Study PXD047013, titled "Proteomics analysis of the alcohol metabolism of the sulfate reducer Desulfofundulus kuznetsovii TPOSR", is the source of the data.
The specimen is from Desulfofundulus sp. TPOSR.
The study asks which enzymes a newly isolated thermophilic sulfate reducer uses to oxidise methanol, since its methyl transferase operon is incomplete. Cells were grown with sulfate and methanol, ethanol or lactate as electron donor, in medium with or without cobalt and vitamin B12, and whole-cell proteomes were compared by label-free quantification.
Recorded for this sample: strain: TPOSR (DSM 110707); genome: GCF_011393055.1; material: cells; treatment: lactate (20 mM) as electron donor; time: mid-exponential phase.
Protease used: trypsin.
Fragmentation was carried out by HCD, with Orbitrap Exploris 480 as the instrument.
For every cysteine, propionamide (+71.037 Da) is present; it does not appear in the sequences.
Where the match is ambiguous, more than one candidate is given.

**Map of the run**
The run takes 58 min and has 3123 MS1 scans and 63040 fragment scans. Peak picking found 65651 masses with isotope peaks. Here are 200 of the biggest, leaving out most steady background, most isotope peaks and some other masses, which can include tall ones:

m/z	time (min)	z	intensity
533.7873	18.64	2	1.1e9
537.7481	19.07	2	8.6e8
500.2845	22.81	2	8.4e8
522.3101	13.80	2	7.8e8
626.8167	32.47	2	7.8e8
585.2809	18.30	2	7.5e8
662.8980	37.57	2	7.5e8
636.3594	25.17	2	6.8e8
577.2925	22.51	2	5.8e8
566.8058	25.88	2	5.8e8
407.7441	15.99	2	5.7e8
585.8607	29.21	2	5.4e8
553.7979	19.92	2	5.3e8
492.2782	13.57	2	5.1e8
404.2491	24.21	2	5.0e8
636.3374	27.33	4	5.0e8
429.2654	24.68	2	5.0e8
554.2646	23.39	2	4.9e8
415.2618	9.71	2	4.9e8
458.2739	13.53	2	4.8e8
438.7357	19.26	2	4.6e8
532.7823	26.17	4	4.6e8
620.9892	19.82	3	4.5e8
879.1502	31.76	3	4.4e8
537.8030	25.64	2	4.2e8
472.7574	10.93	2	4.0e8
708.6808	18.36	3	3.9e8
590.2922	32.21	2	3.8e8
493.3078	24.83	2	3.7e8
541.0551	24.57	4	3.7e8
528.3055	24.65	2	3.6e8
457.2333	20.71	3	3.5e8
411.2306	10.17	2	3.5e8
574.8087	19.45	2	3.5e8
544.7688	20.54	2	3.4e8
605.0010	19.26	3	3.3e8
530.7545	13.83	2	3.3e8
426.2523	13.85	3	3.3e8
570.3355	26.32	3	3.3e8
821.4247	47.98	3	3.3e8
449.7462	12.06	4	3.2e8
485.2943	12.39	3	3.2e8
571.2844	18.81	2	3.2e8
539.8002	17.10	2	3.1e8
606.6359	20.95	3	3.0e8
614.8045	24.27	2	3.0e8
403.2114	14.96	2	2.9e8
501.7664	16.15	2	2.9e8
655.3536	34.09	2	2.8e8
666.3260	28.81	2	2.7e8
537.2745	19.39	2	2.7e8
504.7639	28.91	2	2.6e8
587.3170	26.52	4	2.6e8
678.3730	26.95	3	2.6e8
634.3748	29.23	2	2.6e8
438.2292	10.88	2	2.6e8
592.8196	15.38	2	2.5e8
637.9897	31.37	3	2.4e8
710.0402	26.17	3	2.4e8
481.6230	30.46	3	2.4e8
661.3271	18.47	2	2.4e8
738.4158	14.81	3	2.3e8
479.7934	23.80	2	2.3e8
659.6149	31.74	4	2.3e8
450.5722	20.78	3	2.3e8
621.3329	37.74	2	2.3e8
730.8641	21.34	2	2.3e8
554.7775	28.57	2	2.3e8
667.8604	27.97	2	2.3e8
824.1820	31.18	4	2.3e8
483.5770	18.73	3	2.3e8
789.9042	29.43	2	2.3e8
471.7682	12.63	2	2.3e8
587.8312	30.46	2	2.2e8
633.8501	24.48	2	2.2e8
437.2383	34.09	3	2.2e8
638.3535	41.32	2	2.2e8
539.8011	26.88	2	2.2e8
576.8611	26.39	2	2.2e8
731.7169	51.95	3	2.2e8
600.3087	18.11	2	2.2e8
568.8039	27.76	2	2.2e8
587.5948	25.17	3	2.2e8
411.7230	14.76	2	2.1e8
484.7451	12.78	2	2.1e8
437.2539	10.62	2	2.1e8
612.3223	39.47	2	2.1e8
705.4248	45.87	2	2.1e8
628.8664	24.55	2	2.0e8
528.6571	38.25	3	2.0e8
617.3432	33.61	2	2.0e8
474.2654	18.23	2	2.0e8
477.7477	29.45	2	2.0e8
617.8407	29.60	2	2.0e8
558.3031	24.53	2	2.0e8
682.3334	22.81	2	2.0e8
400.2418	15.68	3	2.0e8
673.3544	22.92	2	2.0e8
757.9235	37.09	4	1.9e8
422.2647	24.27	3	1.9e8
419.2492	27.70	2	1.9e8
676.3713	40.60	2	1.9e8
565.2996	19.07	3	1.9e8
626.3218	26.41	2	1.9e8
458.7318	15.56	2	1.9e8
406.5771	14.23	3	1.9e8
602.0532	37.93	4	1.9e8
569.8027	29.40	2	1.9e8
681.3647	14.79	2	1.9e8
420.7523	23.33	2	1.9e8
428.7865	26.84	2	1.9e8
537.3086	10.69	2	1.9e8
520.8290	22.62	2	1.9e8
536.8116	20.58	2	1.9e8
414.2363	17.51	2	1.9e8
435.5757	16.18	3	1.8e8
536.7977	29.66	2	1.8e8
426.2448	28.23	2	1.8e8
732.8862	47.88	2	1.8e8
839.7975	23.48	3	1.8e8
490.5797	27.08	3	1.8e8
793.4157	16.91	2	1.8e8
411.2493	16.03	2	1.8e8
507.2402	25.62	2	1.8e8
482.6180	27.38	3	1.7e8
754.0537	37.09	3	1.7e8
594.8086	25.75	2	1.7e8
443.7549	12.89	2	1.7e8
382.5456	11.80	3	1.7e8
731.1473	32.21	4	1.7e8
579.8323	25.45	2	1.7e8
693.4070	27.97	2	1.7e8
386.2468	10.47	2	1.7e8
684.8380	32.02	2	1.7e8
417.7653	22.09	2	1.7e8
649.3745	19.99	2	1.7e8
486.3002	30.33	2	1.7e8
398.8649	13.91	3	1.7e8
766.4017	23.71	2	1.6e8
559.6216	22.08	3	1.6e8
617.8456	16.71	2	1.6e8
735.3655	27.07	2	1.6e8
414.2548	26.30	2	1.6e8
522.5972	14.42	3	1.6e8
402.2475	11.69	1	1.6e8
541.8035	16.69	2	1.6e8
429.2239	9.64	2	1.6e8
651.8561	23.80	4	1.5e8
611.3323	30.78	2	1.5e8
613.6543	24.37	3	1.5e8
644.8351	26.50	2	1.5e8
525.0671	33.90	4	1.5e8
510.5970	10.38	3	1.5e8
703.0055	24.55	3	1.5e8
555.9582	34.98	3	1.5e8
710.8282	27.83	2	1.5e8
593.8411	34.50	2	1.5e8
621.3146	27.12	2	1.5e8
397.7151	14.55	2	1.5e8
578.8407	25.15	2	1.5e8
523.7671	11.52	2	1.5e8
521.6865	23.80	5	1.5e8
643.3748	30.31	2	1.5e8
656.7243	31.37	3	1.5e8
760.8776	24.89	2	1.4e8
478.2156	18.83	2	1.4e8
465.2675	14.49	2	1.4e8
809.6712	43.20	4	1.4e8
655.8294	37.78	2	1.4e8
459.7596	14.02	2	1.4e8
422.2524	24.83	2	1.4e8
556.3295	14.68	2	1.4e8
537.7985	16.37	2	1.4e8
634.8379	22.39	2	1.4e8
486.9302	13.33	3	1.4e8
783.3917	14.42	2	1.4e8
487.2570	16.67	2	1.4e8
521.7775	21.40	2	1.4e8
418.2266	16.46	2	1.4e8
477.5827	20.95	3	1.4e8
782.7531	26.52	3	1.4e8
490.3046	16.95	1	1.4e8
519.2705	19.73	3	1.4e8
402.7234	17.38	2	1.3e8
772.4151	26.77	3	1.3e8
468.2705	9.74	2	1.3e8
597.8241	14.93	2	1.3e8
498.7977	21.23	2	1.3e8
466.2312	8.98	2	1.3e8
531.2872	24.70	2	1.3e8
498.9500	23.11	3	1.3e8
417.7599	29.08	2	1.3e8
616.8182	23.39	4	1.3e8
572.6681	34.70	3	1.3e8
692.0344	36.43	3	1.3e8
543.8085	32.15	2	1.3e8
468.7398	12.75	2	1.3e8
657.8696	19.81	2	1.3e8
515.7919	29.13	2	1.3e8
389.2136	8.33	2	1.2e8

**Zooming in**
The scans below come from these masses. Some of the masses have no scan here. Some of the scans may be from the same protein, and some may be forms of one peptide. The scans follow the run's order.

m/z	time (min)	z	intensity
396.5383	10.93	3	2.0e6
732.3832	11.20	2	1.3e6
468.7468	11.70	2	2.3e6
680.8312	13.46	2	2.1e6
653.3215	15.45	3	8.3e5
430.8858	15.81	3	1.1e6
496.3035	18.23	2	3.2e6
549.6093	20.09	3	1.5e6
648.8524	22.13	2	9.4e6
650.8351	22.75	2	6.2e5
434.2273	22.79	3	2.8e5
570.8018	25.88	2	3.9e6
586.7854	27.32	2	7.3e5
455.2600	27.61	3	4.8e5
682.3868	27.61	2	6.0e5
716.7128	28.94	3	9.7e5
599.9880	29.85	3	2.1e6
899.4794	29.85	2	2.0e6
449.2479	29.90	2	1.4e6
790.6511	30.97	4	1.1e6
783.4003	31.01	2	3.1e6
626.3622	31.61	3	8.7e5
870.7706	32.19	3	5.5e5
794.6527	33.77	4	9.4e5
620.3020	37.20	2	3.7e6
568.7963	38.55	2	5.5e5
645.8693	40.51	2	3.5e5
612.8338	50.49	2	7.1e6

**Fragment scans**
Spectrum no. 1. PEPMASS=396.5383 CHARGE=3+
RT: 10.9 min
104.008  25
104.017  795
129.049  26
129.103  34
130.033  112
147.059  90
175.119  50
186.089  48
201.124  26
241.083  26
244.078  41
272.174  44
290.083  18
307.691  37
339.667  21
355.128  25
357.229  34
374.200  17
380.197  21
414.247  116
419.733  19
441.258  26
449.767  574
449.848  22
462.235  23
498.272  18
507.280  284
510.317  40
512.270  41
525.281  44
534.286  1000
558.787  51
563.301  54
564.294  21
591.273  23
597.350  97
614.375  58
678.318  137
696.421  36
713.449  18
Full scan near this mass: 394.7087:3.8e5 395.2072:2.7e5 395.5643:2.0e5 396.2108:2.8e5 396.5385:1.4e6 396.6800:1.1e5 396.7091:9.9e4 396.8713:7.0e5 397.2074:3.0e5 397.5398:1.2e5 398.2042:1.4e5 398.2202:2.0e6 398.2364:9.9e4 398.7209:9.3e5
Fragment matches: 449.767 y8(2+) | 507.280 y9(2+) | 414.247 y7(2+) | 597.350 y5-NH3 | 147.059 a1 | 614.375 y5 | 175.119 y1 | 272.174 y2 | 510.317 y4-NH3 | 307.691 y5(2+) | 696.421 y6-NH3 | 357.229 y6(2+) | 441.258 y8-NH3(2+) | 290.083 b2 | 498.272 y9-H2O(2+) | 713.449 y6
Rank 1: CDANVSVRPR, almost certain
Protein: Aspartyl/glutamyl-tRNA(Asn/Gln) amidotransferase subunit B (gatB, A0A1M6ITQ7, Desulfofundulus thermosubterraneus)

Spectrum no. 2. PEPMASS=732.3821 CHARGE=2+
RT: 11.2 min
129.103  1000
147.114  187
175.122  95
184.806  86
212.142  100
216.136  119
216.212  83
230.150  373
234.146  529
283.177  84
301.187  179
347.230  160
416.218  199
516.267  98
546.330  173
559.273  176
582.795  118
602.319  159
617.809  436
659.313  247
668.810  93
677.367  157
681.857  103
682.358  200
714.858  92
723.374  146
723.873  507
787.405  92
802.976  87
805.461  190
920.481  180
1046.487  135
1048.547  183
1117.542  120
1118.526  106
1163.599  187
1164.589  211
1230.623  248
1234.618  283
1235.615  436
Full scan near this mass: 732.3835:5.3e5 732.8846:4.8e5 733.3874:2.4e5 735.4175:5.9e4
Fragment matches: 129.103 y1-H2O | 234.146 y2 | 723.873 p-NH3(2+) | 617.809 y12(2+) | 230.150 b2 | 1234.618 y12 | 1230.623 b12 | 416.218 b4 | 805.461 y8 | 147.114 y1 | 1048.547 y10 | 920.481 y9 | 301.187 b3 | 559.273 b11(2+) | 546.330 y6 | 347.230 y3 | 677.367 y7 | 723.374 p-H2O(2+) | 1046.487 b10 | 1117.542 b11 | 216.136 y2-H2O | 681.857 y13(2+) | 212.142 b2-H2O | 516.267 y10-NH3(2+) | 787.405 b7 | 283.177 b3-H2O
Rank 1: TKADQDKMGAALSK, almost certain
Protein: Elongation factor G (fusA, A0A1M6LYS9, Desulfofundulus thermosubterraneus)

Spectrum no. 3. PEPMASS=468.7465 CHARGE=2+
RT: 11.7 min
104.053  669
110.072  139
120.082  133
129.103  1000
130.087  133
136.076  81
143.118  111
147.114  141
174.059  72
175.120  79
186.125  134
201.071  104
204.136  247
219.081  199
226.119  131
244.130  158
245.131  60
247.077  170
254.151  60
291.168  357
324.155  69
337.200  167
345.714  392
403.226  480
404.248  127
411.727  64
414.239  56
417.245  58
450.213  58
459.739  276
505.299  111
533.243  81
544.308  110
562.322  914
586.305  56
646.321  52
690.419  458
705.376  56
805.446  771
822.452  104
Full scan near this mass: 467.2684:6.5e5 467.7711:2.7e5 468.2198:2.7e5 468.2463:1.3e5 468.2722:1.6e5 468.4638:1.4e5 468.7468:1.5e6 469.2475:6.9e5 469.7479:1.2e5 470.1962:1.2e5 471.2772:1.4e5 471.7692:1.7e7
Fragment matches: 129.103 y1-H2O | 562.322 y6 | 805.446 y8 | 104.053 imm M | 403.226 y8(2+) | 690.419 y7 | 345.714 y7(2+) | 291.168 y3 | 459.739 p-H2O(2+) | 204.136 y2 | 219.081 a2 | 247.077 b2 | 337.200 y7-NH3(2+) | 244.130 int. DK | 147.114 y1 | 186.125 y2-H2O | 130.087 y1-NH3 | 404.248 y4 | 505.299 y5 | 544.308 y6-H2O | 533.243 b5 | 646.321 b6
Rank 1: MDKGTISGK, almost certain
Protein: Aspartyl/glutamyl-tRNA(Asn/Gln) amidotransferase subunit B (gatB, A0A1M6ITQ7, Desulfofundulus thermosubterraneus)

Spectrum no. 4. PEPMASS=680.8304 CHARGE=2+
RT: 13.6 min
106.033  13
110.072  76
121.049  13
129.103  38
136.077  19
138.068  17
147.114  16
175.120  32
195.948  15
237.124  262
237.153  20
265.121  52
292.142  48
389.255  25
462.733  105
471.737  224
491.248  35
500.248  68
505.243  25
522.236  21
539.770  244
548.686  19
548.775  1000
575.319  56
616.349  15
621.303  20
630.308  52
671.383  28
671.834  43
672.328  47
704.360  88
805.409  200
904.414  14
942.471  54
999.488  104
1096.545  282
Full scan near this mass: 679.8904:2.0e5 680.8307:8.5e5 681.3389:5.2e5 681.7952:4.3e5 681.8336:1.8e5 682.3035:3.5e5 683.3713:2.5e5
Fragment matches: 548.775 y10(2+) | 1096.545 y10 | 237.124 a2 | 539.770 y10-H2O(2+) | 471.737 y8(2+) | 805.409 y7 | 462.733 y8-H2O(2+) | 999.488 y9 | 704.360 y6 | 110.072 imm H | 500.248 y9(2+) | 575.319 y5 | 942.471 y8 | 630.308 y11(2+) | 265.121 b2 | 292.142 int. PGH | 672.328 p-NH3(2+) | 671.834 p-H2O(2+) | 491.248 y9-H2O(2+) | 175.120 y1 | 389.255 y3 | 522.236 int. PGHTE | 621.303 y11-H2O(2+) | 136.077 imm Y
Rank 1: TYPGHTEGELTR, almost certain
Protein: Ribonuclease 3 (rnc, A0A1M6EKR9, Desulfofundulus thermosubterraneus)

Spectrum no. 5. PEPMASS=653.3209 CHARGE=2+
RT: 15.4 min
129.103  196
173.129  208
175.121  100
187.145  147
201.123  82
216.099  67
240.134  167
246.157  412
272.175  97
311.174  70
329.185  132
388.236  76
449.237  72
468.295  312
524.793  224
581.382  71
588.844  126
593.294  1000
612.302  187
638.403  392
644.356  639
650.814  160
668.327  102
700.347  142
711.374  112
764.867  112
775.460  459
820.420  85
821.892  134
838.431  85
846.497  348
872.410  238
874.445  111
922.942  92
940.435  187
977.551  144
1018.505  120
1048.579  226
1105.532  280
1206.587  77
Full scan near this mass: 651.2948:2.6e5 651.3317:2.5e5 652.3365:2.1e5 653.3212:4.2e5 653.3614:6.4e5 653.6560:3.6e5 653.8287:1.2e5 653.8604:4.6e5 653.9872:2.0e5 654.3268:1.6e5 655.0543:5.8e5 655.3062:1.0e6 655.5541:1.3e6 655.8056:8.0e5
Fragment matches: 1105.532 y10 | 173.129 a2 | 129.103 y1-H2O | 612.302 y5 | 1018.505 y9 | 711.374 y6 | 874.445 y7 | 201.123 b2 | 1206.587 y11 | 449.237 y4
Rank 1: VTSGSYVYNSTK, highly likely
Protein: Elongation factor G (fusA, A0A1M6LYS9, Desulfofundulus thermosubterraneus)

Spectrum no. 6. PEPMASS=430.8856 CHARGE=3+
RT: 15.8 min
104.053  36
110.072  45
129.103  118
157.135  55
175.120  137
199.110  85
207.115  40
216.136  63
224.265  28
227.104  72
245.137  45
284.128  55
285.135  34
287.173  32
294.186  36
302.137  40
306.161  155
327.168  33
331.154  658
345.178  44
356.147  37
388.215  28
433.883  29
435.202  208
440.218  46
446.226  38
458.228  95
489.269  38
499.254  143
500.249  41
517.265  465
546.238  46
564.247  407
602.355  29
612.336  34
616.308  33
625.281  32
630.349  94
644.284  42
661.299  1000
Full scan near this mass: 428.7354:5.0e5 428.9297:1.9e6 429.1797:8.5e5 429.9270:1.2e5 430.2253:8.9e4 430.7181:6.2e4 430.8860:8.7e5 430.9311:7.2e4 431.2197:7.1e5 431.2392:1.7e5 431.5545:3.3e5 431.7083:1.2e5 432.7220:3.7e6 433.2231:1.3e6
Fragment matches: none made
Rank 1: unassigned

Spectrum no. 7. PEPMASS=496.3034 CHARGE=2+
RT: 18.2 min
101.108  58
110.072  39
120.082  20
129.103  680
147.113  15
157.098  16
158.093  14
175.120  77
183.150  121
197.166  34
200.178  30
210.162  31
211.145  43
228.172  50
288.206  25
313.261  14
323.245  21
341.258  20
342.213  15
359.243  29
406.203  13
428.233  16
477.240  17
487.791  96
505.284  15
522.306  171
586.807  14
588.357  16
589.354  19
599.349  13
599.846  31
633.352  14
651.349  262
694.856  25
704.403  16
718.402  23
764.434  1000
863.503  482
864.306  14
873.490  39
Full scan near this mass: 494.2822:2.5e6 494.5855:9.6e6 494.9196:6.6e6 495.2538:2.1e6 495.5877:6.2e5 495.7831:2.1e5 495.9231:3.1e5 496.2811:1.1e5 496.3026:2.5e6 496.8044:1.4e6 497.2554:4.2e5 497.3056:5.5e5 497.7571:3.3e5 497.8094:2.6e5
Fragment matches: 764.434 y6 | 863.503 y7 | 651.349 y5 | 522.306 y4 | 487.791 p-NH3(2+) | 175.120 y1 | 101.108 a1 | 228.172 b2 | 211.145 b2-NH3 | 210.162 b2-H2O | 200.178 a2 | 359.243 y3 | 288.206 y2 | 323.245 b3-H2O | 341.258 b3 | 477.240 int. LEYA | 704.403 b6 | 505.284 y4-NH3 | 342.213 y3-NH3 | 313.261 a3 | 158.093 y1-NH3
Rank 1: KVLEYAIR, almost certain
Protein: Aspartyl/glutamyl-tRNA(Asn/Gln) amidotransferase subunit B (gatB, A0A1M6ITQ7, Desulfofundulus thermosubterraneus)

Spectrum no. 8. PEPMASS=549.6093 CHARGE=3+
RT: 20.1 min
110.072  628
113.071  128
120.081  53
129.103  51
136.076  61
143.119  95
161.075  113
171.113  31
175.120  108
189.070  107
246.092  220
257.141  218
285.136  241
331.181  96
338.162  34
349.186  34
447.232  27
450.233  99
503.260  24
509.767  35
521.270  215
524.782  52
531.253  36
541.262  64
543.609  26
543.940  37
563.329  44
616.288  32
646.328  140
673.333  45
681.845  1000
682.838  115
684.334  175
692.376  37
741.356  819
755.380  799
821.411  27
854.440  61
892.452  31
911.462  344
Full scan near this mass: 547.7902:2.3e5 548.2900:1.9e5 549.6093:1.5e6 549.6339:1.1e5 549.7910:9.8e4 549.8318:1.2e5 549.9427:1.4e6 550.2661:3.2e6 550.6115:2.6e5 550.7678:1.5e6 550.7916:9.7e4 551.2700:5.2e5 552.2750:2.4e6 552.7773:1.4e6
Fragment matches: none made
Rank 1: unassigned
Several fragments fit a peptide of similar m/z: GMGLGYATSSR [z=2] - 175.120 y1 | 189.070 b2 | 246.092 b3 | 349.186 y3 | 450.233 y4 | 521.270 y5 | 684.334 y6 | 741.356 y7 | 854.440 y8 | 911.462 y9

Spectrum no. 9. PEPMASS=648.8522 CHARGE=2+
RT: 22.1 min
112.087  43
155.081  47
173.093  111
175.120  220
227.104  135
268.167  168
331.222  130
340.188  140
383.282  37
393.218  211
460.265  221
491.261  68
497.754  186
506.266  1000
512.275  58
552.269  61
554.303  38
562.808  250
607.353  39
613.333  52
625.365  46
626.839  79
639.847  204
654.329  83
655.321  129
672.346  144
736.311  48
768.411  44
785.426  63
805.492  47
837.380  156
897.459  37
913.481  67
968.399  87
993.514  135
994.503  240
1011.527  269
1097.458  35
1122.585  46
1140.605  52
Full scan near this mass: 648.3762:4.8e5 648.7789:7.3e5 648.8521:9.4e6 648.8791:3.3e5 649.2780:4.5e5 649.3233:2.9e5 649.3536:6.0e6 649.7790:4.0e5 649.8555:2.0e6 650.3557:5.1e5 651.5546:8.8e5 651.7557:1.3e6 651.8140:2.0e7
Fragment matches: 506.266 y8(2+) | 1011.527 y8 | 562.808 y9(2+) | 994.503 y8-NH3 | 460.265 y3 | 175.120 y1 | 393.218 y6(2+) | 639.847 p-H2O(2+) | 497.754 y8-NH3(2+) | 268.167 b3-H2O | 672.346 y5 | 340.188 int. LPE | 227.104 int. PE | 993.514 y8-H2O | 331.222 y2 | 655.321 y5-NH3 | 173.093 b2 | 654.329 y5-H2O | 785.426 y6 | 552.269 int. PELPD | 512.275 b5 | 613.333 y10(2+) | 155.081 b2-H2O | 1122.585 b10 | 112.087 imm R-NH3 | 607.353 b6-H2O
Rank 1: ATLPELPDERR, almost certain
Protein: Aspartyl/glutamyl-tRNA(Asn/Gln) amidotransferase subunit B (gatB, A0A1M6ITQ7, Desulfofundulus thermosubterraneus)

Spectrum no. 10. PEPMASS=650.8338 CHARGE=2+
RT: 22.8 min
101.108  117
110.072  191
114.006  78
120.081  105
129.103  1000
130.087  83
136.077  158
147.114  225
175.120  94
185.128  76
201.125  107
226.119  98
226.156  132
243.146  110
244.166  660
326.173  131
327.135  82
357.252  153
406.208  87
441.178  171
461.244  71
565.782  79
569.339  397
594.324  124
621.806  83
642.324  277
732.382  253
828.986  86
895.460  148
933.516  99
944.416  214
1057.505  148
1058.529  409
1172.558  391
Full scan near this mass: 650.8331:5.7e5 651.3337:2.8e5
Fragment matches: 129.103 y1-H2O | 244.166 y2 | 1058.529 y8 | 569.339 y5 | 1172.558 y9 | 642.324 p-NH3(2+) | 732.382 y6 | 147.114 y1 | 944.416 b7 | 441.178 int. NYY | 136.077 imm Y | 357.252 y3 | 1057.505 b8 | 895.460 y7 | 226.156 y2-H2O | 326.173 int. PDL | 101.108 a1 | 243.146 b2 | 226.119 b2-NH3 | 406.208 b3 | 130.087 y1-NH3 | 327.135 int. YY
Rank 1: KNYYYPDLPK, almost certain
Protein: Aspartyl/glutamyl-tRNA(Asn/Gln) amidotransferase subunit B (gatB, A0A1M6ITQ7, Desulfofundulus thermosubterraneus)

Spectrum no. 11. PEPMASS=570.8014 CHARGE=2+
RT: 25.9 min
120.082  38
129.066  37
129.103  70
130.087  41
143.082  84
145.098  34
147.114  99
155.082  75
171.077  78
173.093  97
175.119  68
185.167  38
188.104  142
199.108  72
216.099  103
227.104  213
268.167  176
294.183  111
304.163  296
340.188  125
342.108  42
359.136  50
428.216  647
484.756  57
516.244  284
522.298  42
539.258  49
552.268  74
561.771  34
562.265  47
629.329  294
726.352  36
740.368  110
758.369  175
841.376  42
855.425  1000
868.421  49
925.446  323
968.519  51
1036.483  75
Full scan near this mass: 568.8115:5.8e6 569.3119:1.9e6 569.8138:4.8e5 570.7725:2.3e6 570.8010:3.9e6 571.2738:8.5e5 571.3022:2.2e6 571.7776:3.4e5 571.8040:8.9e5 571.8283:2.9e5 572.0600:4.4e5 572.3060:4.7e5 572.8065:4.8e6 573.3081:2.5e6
Compared with scan 9, the neutral mass is about 156.10 Da lighter. The peaks in common include that scan's b2 and y1. Moved by the same mass, divided by the ion's charge: that scan's y3 to 304.163 (y2 here), y5 to 516.244 (y4 here), y6 to 629.329 (y5 here), y8 to 855.425 (y7 here), y8(2+) to 428.216 (y7(2+) here).
Fragment matches: 855.425 y7 | 428.216 y7(2+) | 304.163 y2 | 629.329 y5 | 516.244 y4 | 227.104 int. PE | 268.167 b3-H2O | 758.369 y6 | 340.188 int. LPE | 740.368 y6-H2O | 173.093 b2 | 155.082 b2-H2O | 552.268 int. PELPD | 199.108 int. PE-CO | 175.119 y1 | 484.756 y8(2+) | 145.098 a2
Rank 1: ATLPELPDER, almost certain
Protein: Aspartyl/glutamyl-tRNA(Asn/Gln) amidotransferase subunit B (gatB, A0A1M6ITQ7, Desulfofundulus thermosubterraneus)

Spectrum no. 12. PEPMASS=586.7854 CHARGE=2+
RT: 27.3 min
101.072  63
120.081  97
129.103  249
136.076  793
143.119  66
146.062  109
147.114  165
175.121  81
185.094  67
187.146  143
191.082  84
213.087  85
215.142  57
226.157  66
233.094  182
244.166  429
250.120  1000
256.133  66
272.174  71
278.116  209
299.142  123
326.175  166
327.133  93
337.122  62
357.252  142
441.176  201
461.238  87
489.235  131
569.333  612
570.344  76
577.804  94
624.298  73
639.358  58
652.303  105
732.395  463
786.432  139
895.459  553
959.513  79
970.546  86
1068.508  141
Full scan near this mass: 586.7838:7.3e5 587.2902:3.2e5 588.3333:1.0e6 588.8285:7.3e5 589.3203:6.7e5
Against scan 10, this peptide measures about 128.10 Da lighter. Recurring here: that scan's y1, y2, y3, y5, y6 and y7. Moved by the same mass: that scan's b3 to 278.116 (b2 here).
Fragment matches: 250.120 a2 | 136.076 imm Y | 569.333 y5 | 895.459 y7 | 732.395 y6 | 244.166 y2 | 129.103 y1-H2O | 278.116 b2 | 441.176 b3 | 326.175 int. PDL | 147.114 y1 | 357.252 y3 | 489.235 int. YPDL | 299.142 int. YY-CO | 327.133 int. YY | 213.087 int. PD | 185.094 int. PD-CO | 226.157 y2-H2O
Rank 1: NYYYPDLPK, almost certain
Protein: Aspartyl/glutamyl-tRNA(Asn/Gln) amidotransferase subunit B (gatB, A0A1M6ITQ7, Desulfofundulus thermosubterraneus)

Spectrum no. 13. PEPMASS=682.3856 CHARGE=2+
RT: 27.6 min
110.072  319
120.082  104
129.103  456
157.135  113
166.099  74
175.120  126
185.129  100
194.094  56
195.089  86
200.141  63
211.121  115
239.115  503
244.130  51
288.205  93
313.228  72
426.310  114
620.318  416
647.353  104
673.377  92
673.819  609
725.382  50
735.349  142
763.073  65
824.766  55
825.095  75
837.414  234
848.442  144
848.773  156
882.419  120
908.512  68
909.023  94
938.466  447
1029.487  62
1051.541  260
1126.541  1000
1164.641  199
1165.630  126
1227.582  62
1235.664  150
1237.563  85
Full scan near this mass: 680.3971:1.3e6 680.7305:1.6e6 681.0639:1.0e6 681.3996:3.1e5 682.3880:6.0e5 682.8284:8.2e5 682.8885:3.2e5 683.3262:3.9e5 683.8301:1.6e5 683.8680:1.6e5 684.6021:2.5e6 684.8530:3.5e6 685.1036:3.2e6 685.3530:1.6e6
Fragment matches: 938.466 y8 | 1051.541 y9 | 1164.641 y10 | 1235.664 y11 | 175.120 y1 | 426.310 b4 | 673.377 p-H2O(2+) | 313.228 b3 | 200.141 b2
Rank 1: KAIIYVDDLGTR, highly likely
Protein: Elongation factor G (fusA, A0A1M6LYS9, Desulfofundulus thermosubterraneus)

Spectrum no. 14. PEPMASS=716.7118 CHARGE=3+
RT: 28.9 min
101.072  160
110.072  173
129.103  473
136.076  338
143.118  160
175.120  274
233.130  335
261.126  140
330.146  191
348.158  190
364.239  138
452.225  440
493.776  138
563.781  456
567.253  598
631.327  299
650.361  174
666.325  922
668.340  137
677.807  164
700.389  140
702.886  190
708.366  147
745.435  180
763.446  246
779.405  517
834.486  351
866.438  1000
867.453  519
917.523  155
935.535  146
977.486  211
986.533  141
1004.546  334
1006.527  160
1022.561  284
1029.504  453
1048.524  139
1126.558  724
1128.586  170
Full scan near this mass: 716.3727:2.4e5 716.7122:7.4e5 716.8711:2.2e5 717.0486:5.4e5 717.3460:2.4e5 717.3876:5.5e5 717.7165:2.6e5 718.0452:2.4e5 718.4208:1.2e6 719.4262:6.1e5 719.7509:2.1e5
Fragment matches: 866.438 y7 | 666.325 y5 | 1126.558 y9 | 567.253 y4 | 779.405 y6 | 563.781 y9(2+) | 1029.504 y8 | 452.225 y3 | 834.486 b8 | 136.076 imm Y | 233.130 int. PY-CO | 1004.546 b10-H2O | 1022.561 b10 | 175.120 y1 | 763.446 b7 | 330.146 int. SPY-H2O | 348.158 int. SPY | 745.435 b7-H2O | 650.361 b6 | 110.072 imm H | 101.072 imm Q | 917.523 b9-H2O | 935.535 b9 | 261.126 int. PY | 364.239 b3
Rank 1: LIHQGTIATSPYSLVDYNR, almost certain
Protein: Aspartyl/glutamyl-tRNA(Asn/Gln) amidotransferase subunit B (gatB, A0A1M6ITQ7, Desulfofundulus thermosubterraneus)

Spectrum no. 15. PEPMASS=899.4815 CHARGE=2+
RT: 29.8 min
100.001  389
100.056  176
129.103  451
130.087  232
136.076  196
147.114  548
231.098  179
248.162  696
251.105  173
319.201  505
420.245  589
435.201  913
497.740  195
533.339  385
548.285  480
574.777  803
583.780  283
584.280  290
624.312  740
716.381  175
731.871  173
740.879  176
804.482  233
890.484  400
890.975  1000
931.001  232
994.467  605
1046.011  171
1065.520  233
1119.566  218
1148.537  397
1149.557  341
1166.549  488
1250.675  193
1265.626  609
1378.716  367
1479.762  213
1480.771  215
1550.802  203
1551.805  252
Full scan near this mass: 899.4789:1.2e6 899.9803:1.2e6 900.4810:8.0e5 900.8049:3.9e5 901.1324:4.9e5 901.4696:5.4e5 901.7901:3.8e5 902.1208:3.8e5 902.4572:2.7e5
Fragment matches: 890.975 p-NH3(2+) | 435.201 b3 | 574.777 b10-H2O(2+) | 624.312 b11-H2O(2+) | 248.162 y2 | 1265.626 b11 | 994.467 b8 | 420.245 y4 | 147.114 y1 | 319.201 y3 | 1166.549 b10 | 548.285 b4 | 129.103 y1-H2O | 890.484 p-H2O(2+) | 1148.537 b10-H2O | 533.339 y5 | 1378.716 b12 | 584.280 b10(2+)+i | 583.780 b10(2+) | 1551.805 b14+i | 804.482 y8 | 1065.520 b9 | 130.087 y1-NH3 | 1480.771 b13+i | 1479.762 b13 | 1550.802 b14 | 136.076 imm Y | 497.740 b8(2+) | 1250.675 y12 | 716.381 b6 | 731.871 b13-NH3(2+)
Rank 1: RYDLPAYDATVLTATK, almost certain
Protein: Aspartyl/glutamyl-tRNA(Asn/Gln) amidotransferase subunit B (gatB, A0A1M6ITQ7, Desulfofundulus thermosubterraneus)

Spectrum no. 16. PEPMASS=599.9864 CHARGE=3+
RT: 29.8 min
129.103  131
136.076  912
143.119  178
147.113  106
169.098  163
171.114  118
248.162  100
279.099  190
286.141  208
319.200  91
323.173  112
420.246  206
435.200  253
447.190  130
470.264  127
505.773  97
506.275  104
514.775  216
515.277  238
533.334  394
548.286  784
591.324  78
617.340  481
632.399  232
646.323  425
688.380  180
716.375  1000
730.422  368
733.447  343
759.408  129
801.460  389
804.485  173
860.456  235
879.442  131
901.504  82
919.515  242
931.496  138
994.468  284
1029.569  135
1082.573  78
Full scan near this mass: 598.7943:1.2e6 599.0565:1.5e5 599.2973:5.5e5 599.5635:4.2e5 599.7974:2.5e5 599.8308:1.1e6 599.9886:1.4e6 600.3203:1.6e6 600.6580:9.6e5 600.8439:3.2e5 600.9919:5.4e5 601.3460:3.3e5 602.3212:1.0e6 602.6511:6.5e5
Same neutral mass as scan 15, in a different charge state and at about the same time. Shared peaks include that scan's b6, b8, y1, y2, y3, y4, y5 and y8.
Fragment matches: 716.375 b6 | 136.076 imm Y | 548.286 b4 | 533.334 y5 | 733.447 y7 | 994.468 b8 | 435.200 b3 | 919.515 y9 | 632.399 y6 | 420.246 y4 | 279.099 int. YD | 688.380 a6 | 804.485 y8 | 169.098 int. PA | 879.442 b7 | 129.103 y1-H2O | 447.190 int. PAYD | 323.173 b5(2+) | 147.113 y1 | 248.162 y2 | 319.200 y3 | 901.504 y9-H2O | 1082.573 y10
Rank 1: RYDLPAYDATVLTATK, almost certain
Protein: Aspartyl/glutamyl-tRNA(Asn/Gln) amidotransferase subunit B (gatB, A0A1M6ITQ7, Desulfofundulus thermosubterraneus)

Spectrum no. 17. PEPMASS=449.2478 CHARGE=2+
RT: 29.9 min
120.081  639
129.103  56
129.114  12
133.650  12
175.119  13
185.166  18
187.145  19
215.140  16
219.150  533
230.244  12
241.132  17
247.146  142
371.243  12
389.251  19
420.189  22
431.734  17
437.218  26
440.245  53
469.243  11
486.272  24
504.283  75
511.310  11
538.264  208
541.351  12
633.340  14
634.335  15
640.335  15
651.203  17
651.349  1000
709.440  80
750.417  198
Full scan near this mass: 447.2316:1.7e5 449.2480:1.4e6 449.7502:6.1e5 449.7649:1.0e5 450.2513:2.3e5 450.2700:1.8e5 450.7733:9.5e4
Fragment matches: 651.349 y5 | 120.081 imm F | 219.150 a2 | 538.264 y4 | 750.417 y6 | 247.146 b2 | 440.245 p-H2O(2+) | 437.218 y3 | 486.272 int. ITRD | 420.189 y3-NH3 | 187.145 int. IT-CO | 215.140 int. IT | 633.340 y5-H2O | 371.243 int. ITR | 129.114 imm R
Rank 1: FVITRDF, almost certain
Protein: Farnesyl diphosphate synthase (SAMN02745219_02213, A0A1M6I681, Desulfofundulus thermosubterraneus)

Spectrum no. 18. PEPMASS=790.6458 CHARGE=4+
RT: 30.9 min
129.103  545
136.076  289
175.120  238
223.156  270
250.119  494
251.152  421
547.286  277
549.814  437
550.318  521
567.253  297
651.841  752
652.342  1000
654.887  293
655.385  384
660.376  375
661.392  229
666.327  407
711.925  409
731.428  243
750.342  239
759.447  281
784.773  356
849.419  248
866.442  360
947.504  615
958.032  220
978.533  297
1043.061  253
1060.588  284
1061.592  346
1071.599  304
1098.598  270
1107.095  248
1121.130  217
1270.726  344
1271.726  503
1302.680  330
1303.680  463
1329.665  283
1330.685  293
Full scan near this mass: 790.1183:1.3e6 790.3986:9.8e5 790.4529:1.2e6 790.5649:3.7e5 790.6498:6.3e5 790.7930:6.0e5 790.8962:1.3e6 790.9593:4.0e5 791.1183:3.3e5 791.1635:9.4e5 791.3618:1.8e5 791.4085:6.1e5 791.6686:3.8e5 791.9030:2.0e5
Fragment matches: 251.152 b2 | 666.327 y5 | 866.442 y7 | 567.253 y4 | 136.076 imm Y | 223.156 a2 | 849.419 y7-NH3 | 175.120 y1
Rank 1: IHMEEDAGKLIHQ(deam)GTIATSPYSLVDYNR, less likely; IHMEEDAGKLIHQGTIATSPYSLVDYNR isolated at M+1, less likely
The extra dalton could be deamidation or an isotope peak.
Protein: Aspartyl/glutamyl-tRNA(Asn/Gln) amidotransferase subunit B (gatB, A0A1M6ITQ7, Desulfofundulus thermosubterraneus), if the peptide is right

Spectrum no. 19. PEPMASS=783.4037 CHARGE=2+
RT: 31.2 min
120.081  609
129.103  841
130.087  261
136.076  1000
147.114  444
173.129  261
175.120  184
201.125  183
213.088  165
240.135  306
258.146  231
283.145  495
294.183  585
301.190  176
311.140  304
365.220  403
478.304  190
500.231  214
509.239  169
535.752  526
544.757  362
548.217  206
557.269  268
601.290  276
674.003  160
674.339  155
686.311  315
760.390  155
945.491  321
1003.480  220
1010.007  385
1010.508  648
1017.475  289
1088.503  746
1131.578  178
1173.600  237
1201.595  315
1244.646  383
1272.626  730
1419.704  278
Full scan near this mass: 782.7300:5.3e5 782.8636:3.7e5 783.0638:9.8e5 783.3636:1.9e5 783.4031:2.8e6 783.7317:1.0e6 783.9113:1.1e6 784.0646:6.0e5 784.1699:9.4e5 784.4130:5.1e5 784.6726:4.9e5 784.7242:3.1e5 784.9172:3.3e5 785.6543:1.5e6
Fragment matches: 129.103 y1-H2O | 1088.503 b10 | 1272.626 b12 | 120.081 imm F | 294.183 y2 | 535.752 b10-H2O(2+) | 147.114 y1 | 365.220 y3 | 544.757 b10(2+) | 1201.595 b11 | 686.311 b6 | 1017.475 b9 | 1419.704 b13 | 601.290 b11(2+) | 557.269 b5 | 130.087 y1-NH3 | 1173.600 a11 | 500.231 b9-H2O(2+) | 478.304 y4 | 509.239 b9(2+)
Rank 1: VARDDEPFSALAFK, almost certain
Protein: Elongation factor G (fusA, A0A1M6LYS9, Desulfofundulus thermosubterraneus)

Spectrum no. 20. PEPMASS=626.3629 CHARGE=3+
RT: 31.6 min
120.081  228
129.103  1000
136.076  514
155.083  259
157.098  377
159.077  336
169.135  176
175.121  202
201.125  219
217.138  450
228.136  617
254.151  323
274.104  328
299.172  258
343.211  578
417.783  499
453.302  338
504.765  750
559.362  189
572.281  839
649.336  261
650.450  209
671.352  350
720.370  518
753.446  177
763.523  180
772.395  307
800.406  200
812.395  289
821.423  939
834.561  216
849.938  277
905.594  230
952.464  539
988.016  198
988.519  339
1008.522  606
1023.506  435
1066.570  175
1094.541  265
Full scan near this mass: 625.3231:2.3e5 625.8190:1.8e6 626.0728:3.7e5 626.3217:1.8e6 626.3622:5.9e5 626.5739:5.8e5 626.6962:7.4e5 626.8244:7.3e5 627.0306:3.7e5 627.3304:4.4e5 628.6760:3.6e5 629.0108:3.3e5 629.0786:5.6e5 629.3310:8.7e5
Fragment matches: 572.281 y6 | 343.211 y3 | 417.783 b8(2+) | 671.352 y7 | 453.302 b9(2+) | 772.395 y8 | 905.594 b9 | 834.561 b8 | 175.121 y1 | 763.523 b7
Rank 1: LRPVLALAAAETVGGDPAR, highly likely
Protein: Farnesyl diphosphate synthase (SAMN02745219_02213, A0A1M6I681, Desulfofundulus thermosubterraneus)

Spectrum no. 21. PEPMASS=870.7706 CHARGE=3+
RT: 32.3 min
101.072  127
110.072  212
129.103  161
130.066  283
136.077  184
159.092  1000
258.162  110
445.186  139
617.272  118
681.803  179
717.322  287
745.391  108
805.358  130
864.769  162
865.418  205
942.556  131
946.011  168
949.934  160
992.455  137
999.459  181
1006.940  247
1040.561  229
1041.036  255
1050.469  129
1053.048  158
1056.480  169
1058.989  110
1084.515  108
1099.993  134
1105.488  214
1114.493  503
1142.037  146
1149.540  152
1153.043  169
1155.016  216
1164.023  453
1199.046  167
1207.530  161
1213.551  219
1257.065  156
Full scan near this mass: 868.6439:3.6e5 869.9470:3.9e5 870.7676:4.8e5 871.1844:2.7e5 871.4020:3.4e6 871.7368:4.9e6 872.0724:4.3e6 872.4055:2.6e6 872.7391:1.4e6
Fragment matches: 717.322 b12(2+) | 110.072 imm H | 136.077 imm Y | 681.803 b11(2+) | 864.769 p-NH3(3+) | 129.103 y1-H2O | 942.556 y10 | 617.272 b10(2+)
Rank 1: MHANHREEIDEAYAGDIVAAVGLK isolated at M+1, about even
Protein: Elongation factor G (fusA, A0A1M6LYS9, Desulfofundulus thermosubterraneus), if the peptide is right

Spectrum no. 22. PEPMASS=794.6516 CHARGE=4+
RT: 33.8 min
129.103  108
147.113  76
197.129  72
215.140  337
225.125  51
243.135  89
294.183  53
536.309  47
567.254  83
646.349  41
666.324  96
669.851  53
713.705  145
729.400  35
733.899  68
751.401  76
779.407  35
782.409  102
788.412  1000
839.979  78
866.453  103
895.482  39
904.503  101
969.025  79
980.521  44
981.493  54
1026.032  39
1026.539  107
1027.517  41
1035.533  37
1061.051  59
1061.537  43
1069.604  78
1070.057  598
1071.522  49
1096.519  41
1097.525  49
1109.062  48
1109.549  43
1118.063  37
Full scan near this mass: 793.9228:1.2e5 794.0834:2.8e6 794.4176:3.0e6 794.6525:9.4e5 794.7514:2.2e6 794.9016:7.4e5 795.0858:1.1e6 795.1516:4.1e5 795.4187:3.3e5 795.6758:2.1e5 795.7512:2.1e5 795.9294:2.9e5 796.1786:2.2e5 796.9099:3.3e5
Fragment matches: 666.324 y5 | 567.254 y4 | 981.493 b18(2+) | 779.407 y6
Rank 1: IHM(ox)EEDAGKLIHQGTIATSPYSLVDYNR isolated at M+1, less likely; IHMEEDAGKLIH(ox)QGTIATSPYSLVDYNR isolated at M+1, less likely; IH(ox)MEEDAGKLIHQGTIATSPYSLVDYNR isolated at M+1, less likely
Localization is not certain.
Protein: Aspartyl/glutamyl-tRNA(Asn/Gln) amidotransferase subunit B (gatB, A0A1M6ITQ7, Desulfofundulus thermosubterraneus), if the peptide is right

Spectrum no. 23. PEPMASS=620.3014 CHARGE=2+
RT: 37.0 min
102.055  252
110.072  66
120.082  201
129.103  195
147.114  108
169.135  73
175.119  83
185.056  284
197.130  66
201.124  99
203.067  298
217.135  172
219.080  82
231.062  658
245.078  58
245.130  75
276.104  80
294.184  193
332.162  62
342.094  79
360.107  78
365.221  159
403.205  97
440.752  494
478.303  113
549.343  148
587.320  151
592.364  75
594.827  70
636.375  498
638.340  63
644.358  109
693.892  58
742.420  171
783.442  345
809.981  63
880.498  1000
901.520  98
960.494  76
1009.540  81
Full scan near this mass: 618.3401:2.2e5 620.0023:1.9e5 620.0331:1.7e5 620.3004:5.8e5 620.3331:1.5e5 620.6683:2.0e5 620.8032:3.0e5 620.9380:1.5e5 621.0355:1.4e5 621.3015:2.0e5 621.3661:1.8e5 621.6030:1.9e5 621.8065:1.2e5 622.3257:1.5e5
Against scan 19, this peptide measures about 326.20 Da lighter. The peaks in common include scan 19's y1, y2, y3 and y4. Shifted by that mass: that scan's b5 to 231.062 (b2 here), b6 to 360.107 (b3 here).
Fragment matches: 880.498 y8 | 231.062 b2 | 636.375 y6 | 440.752 y8(2+) | 783.442 y7 | 203.067 a2 | 102.055 imm E | 120.082 imm F | 129.103 y1-H2O | 294.184 y2 | 217.135 int. PF-CO | 365.221 y3 | 587.320 int. PFSALA | 549.343 y5 | 478.303 y4 | 147.114 y1 | 1009.540 y9 | 342.094 b3-H2O | 360.107 b3 | 245.130 int. PF | 332.162 int. PFS | 245.078 int. DE
Rank 1: DDEPFSALAFK, almost certain
Protein: Elongation factor G (fusA, A0A1M6LYS9, Desulfofundulus thermosubterraneus)

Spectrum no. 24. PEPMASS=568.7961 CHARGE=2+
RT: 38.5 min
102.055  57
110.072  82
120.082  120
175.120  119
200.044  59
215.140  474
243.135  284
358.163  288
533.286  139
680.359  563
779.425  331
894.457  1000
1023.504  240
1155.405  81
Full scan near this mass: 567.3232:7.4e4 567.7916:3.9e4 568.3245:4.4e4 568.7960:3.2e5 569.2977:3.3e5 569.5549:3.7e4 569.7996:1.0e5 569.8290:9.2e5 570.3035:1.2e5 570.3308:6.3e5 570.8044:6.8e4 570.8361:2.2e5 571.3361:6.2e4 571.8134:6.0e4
Fragment matches: 894.457 y7 | 680.359 y5 | 215.140 a2 | 779.425 y6 | 358.163 b3 | 243.135 b2 | 1023.504 y8 | 533.286 y4 | 120.082 imm F | 175.120 y1 | 102.055 imm E
Rank 1: LEDVFNLMR, almost certain
Protein: Multimeric flavodoxin WrbA (SAMN02745219_00014, A0A1M6A5A3, Desulfofundulus thermosubterraneus)

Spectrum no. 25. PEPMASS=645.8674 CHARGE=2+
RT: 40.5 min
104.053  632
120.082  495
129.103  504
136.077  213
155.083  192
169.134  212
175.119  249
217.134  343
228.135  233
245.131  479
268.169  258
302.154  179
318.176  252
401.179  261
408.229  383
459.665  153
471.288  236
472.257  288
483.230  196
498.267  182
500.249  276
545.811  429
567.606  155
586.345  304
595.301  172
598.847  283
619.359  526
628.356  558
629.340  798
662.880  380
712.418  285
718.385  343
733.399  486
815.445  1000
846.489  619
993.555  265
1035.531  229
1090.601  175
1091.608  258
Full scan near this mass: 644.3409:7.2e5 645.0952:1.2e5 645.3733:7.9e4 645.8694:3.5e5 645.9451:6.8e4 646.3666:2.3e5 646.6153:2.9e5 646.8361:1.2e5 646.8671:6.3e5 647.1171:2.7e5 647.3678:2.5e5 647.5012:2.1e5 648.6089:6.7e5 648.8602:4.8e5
Fragment matches: none made
Rank 1: unidentified

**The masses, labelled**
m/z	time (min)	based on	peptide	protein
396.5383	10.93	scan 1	CDANVSVRPR	gatB
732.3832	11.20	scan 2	TKADQDKMGAALSK	fusA
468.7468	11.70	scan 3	MDKGTISGK	gatB
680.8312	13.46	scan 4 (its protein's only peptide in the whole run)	TYPGHTEGELTR	rnc (rests on one peptide)
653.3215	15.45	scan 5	VTSGSYVYNSTK	fusA
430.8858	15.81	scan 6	unknown	-
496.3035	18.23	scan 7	KVLEYAIR	gatB
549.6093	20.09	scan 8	unknown	-
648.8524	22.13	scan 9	ATLPELPDERR	gatB
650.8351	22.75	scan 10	KNYYYPDLPK	gatB
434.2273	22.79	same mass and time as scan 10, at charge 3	KNYYYPDLPK	gatB
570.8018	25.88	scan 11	ATLPELPDER	gatB
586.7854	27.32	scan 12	NYYYPDLPK	gatB
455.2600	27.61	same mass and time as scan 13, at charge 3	KAIIYVDDLGTR	fusA
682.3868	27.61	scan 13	KAIIYVDDLGTR	fusA
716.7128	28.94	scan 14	LIHQGTIATSPYSLVDYNR	gatB
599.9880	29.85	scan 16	RYDLPAYDATVLTATK	gatB
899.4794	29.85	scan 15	RYDLPAYDATVLTATK	gatB
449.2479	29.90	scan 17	FVITRDF	Farnesyl diphosphate synthase (A0A1M6I681)
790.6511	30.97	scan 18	IHMEEDAGKLIHQ(deam)GTIATSPYSLVDYNR (only a guess)	gatB, if the peptide is right
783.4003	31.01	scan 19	VARDDEPFSALAFK	fusA
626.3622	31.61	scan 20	LRPVLALAAAETVGGDPAR	Farnesyl diphosphate synthase (A0A1M6I681)
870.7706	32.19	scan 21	MHANHREEIDEAYAGDIVAAVGLK isolated at M+1 (uncertain)	fusA, if the peptide is right
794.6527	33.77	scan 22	IHM(ox)EEDAGKLIHQGTIATSPYSLVDYNR isolated at M+1 (only a guess)	gatB, if the peptide is right
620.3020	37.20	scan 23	DDEPFSALAFK	fusA
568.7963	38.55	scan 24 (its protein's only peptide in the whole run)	LEDVFNLMR	Multimeric flavodoxin WrbA (A0A1M6A5A3) (rests on one peptide)
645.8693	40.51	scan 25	unknown	-
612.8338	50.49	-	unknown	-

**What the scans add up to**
- Scans 1, 3, 7, 9, 10, 11, 12, 14, 15 and 16: 9 peptides of Aspartyl/glutamyl-tRNA(Asn/Gln) amidotransferase subunit B (gatB, A0A1M6ITQ7, Desulfofundulus thermosubterraneus). These scans cover residues 55-62, 80-89, 131-149, 197-206, 296-306, 312-327 and 382-390 of its 481 residues. Scans 18 and 22 may belong here too.
- Scans 2, 5, 13, 19 and 23: 5 peptides of Elongation factor G (fusA, A0A1M6LYS9, Desulfofundulus thermosubterraneus). These scans cover residues 182-193, 301-314, 334-345 and 415-428 of its 691 residues. Scan 21 may belong here too.
- Scans 17 and 20: 2 peptides of Farnesyl diphosphate synthase (SAMN02745219_02213, A0A1M6I681, Desulfofundulus thermosubterraneus). These scans cover residues 47-65 and 290-296 of its 296 residues.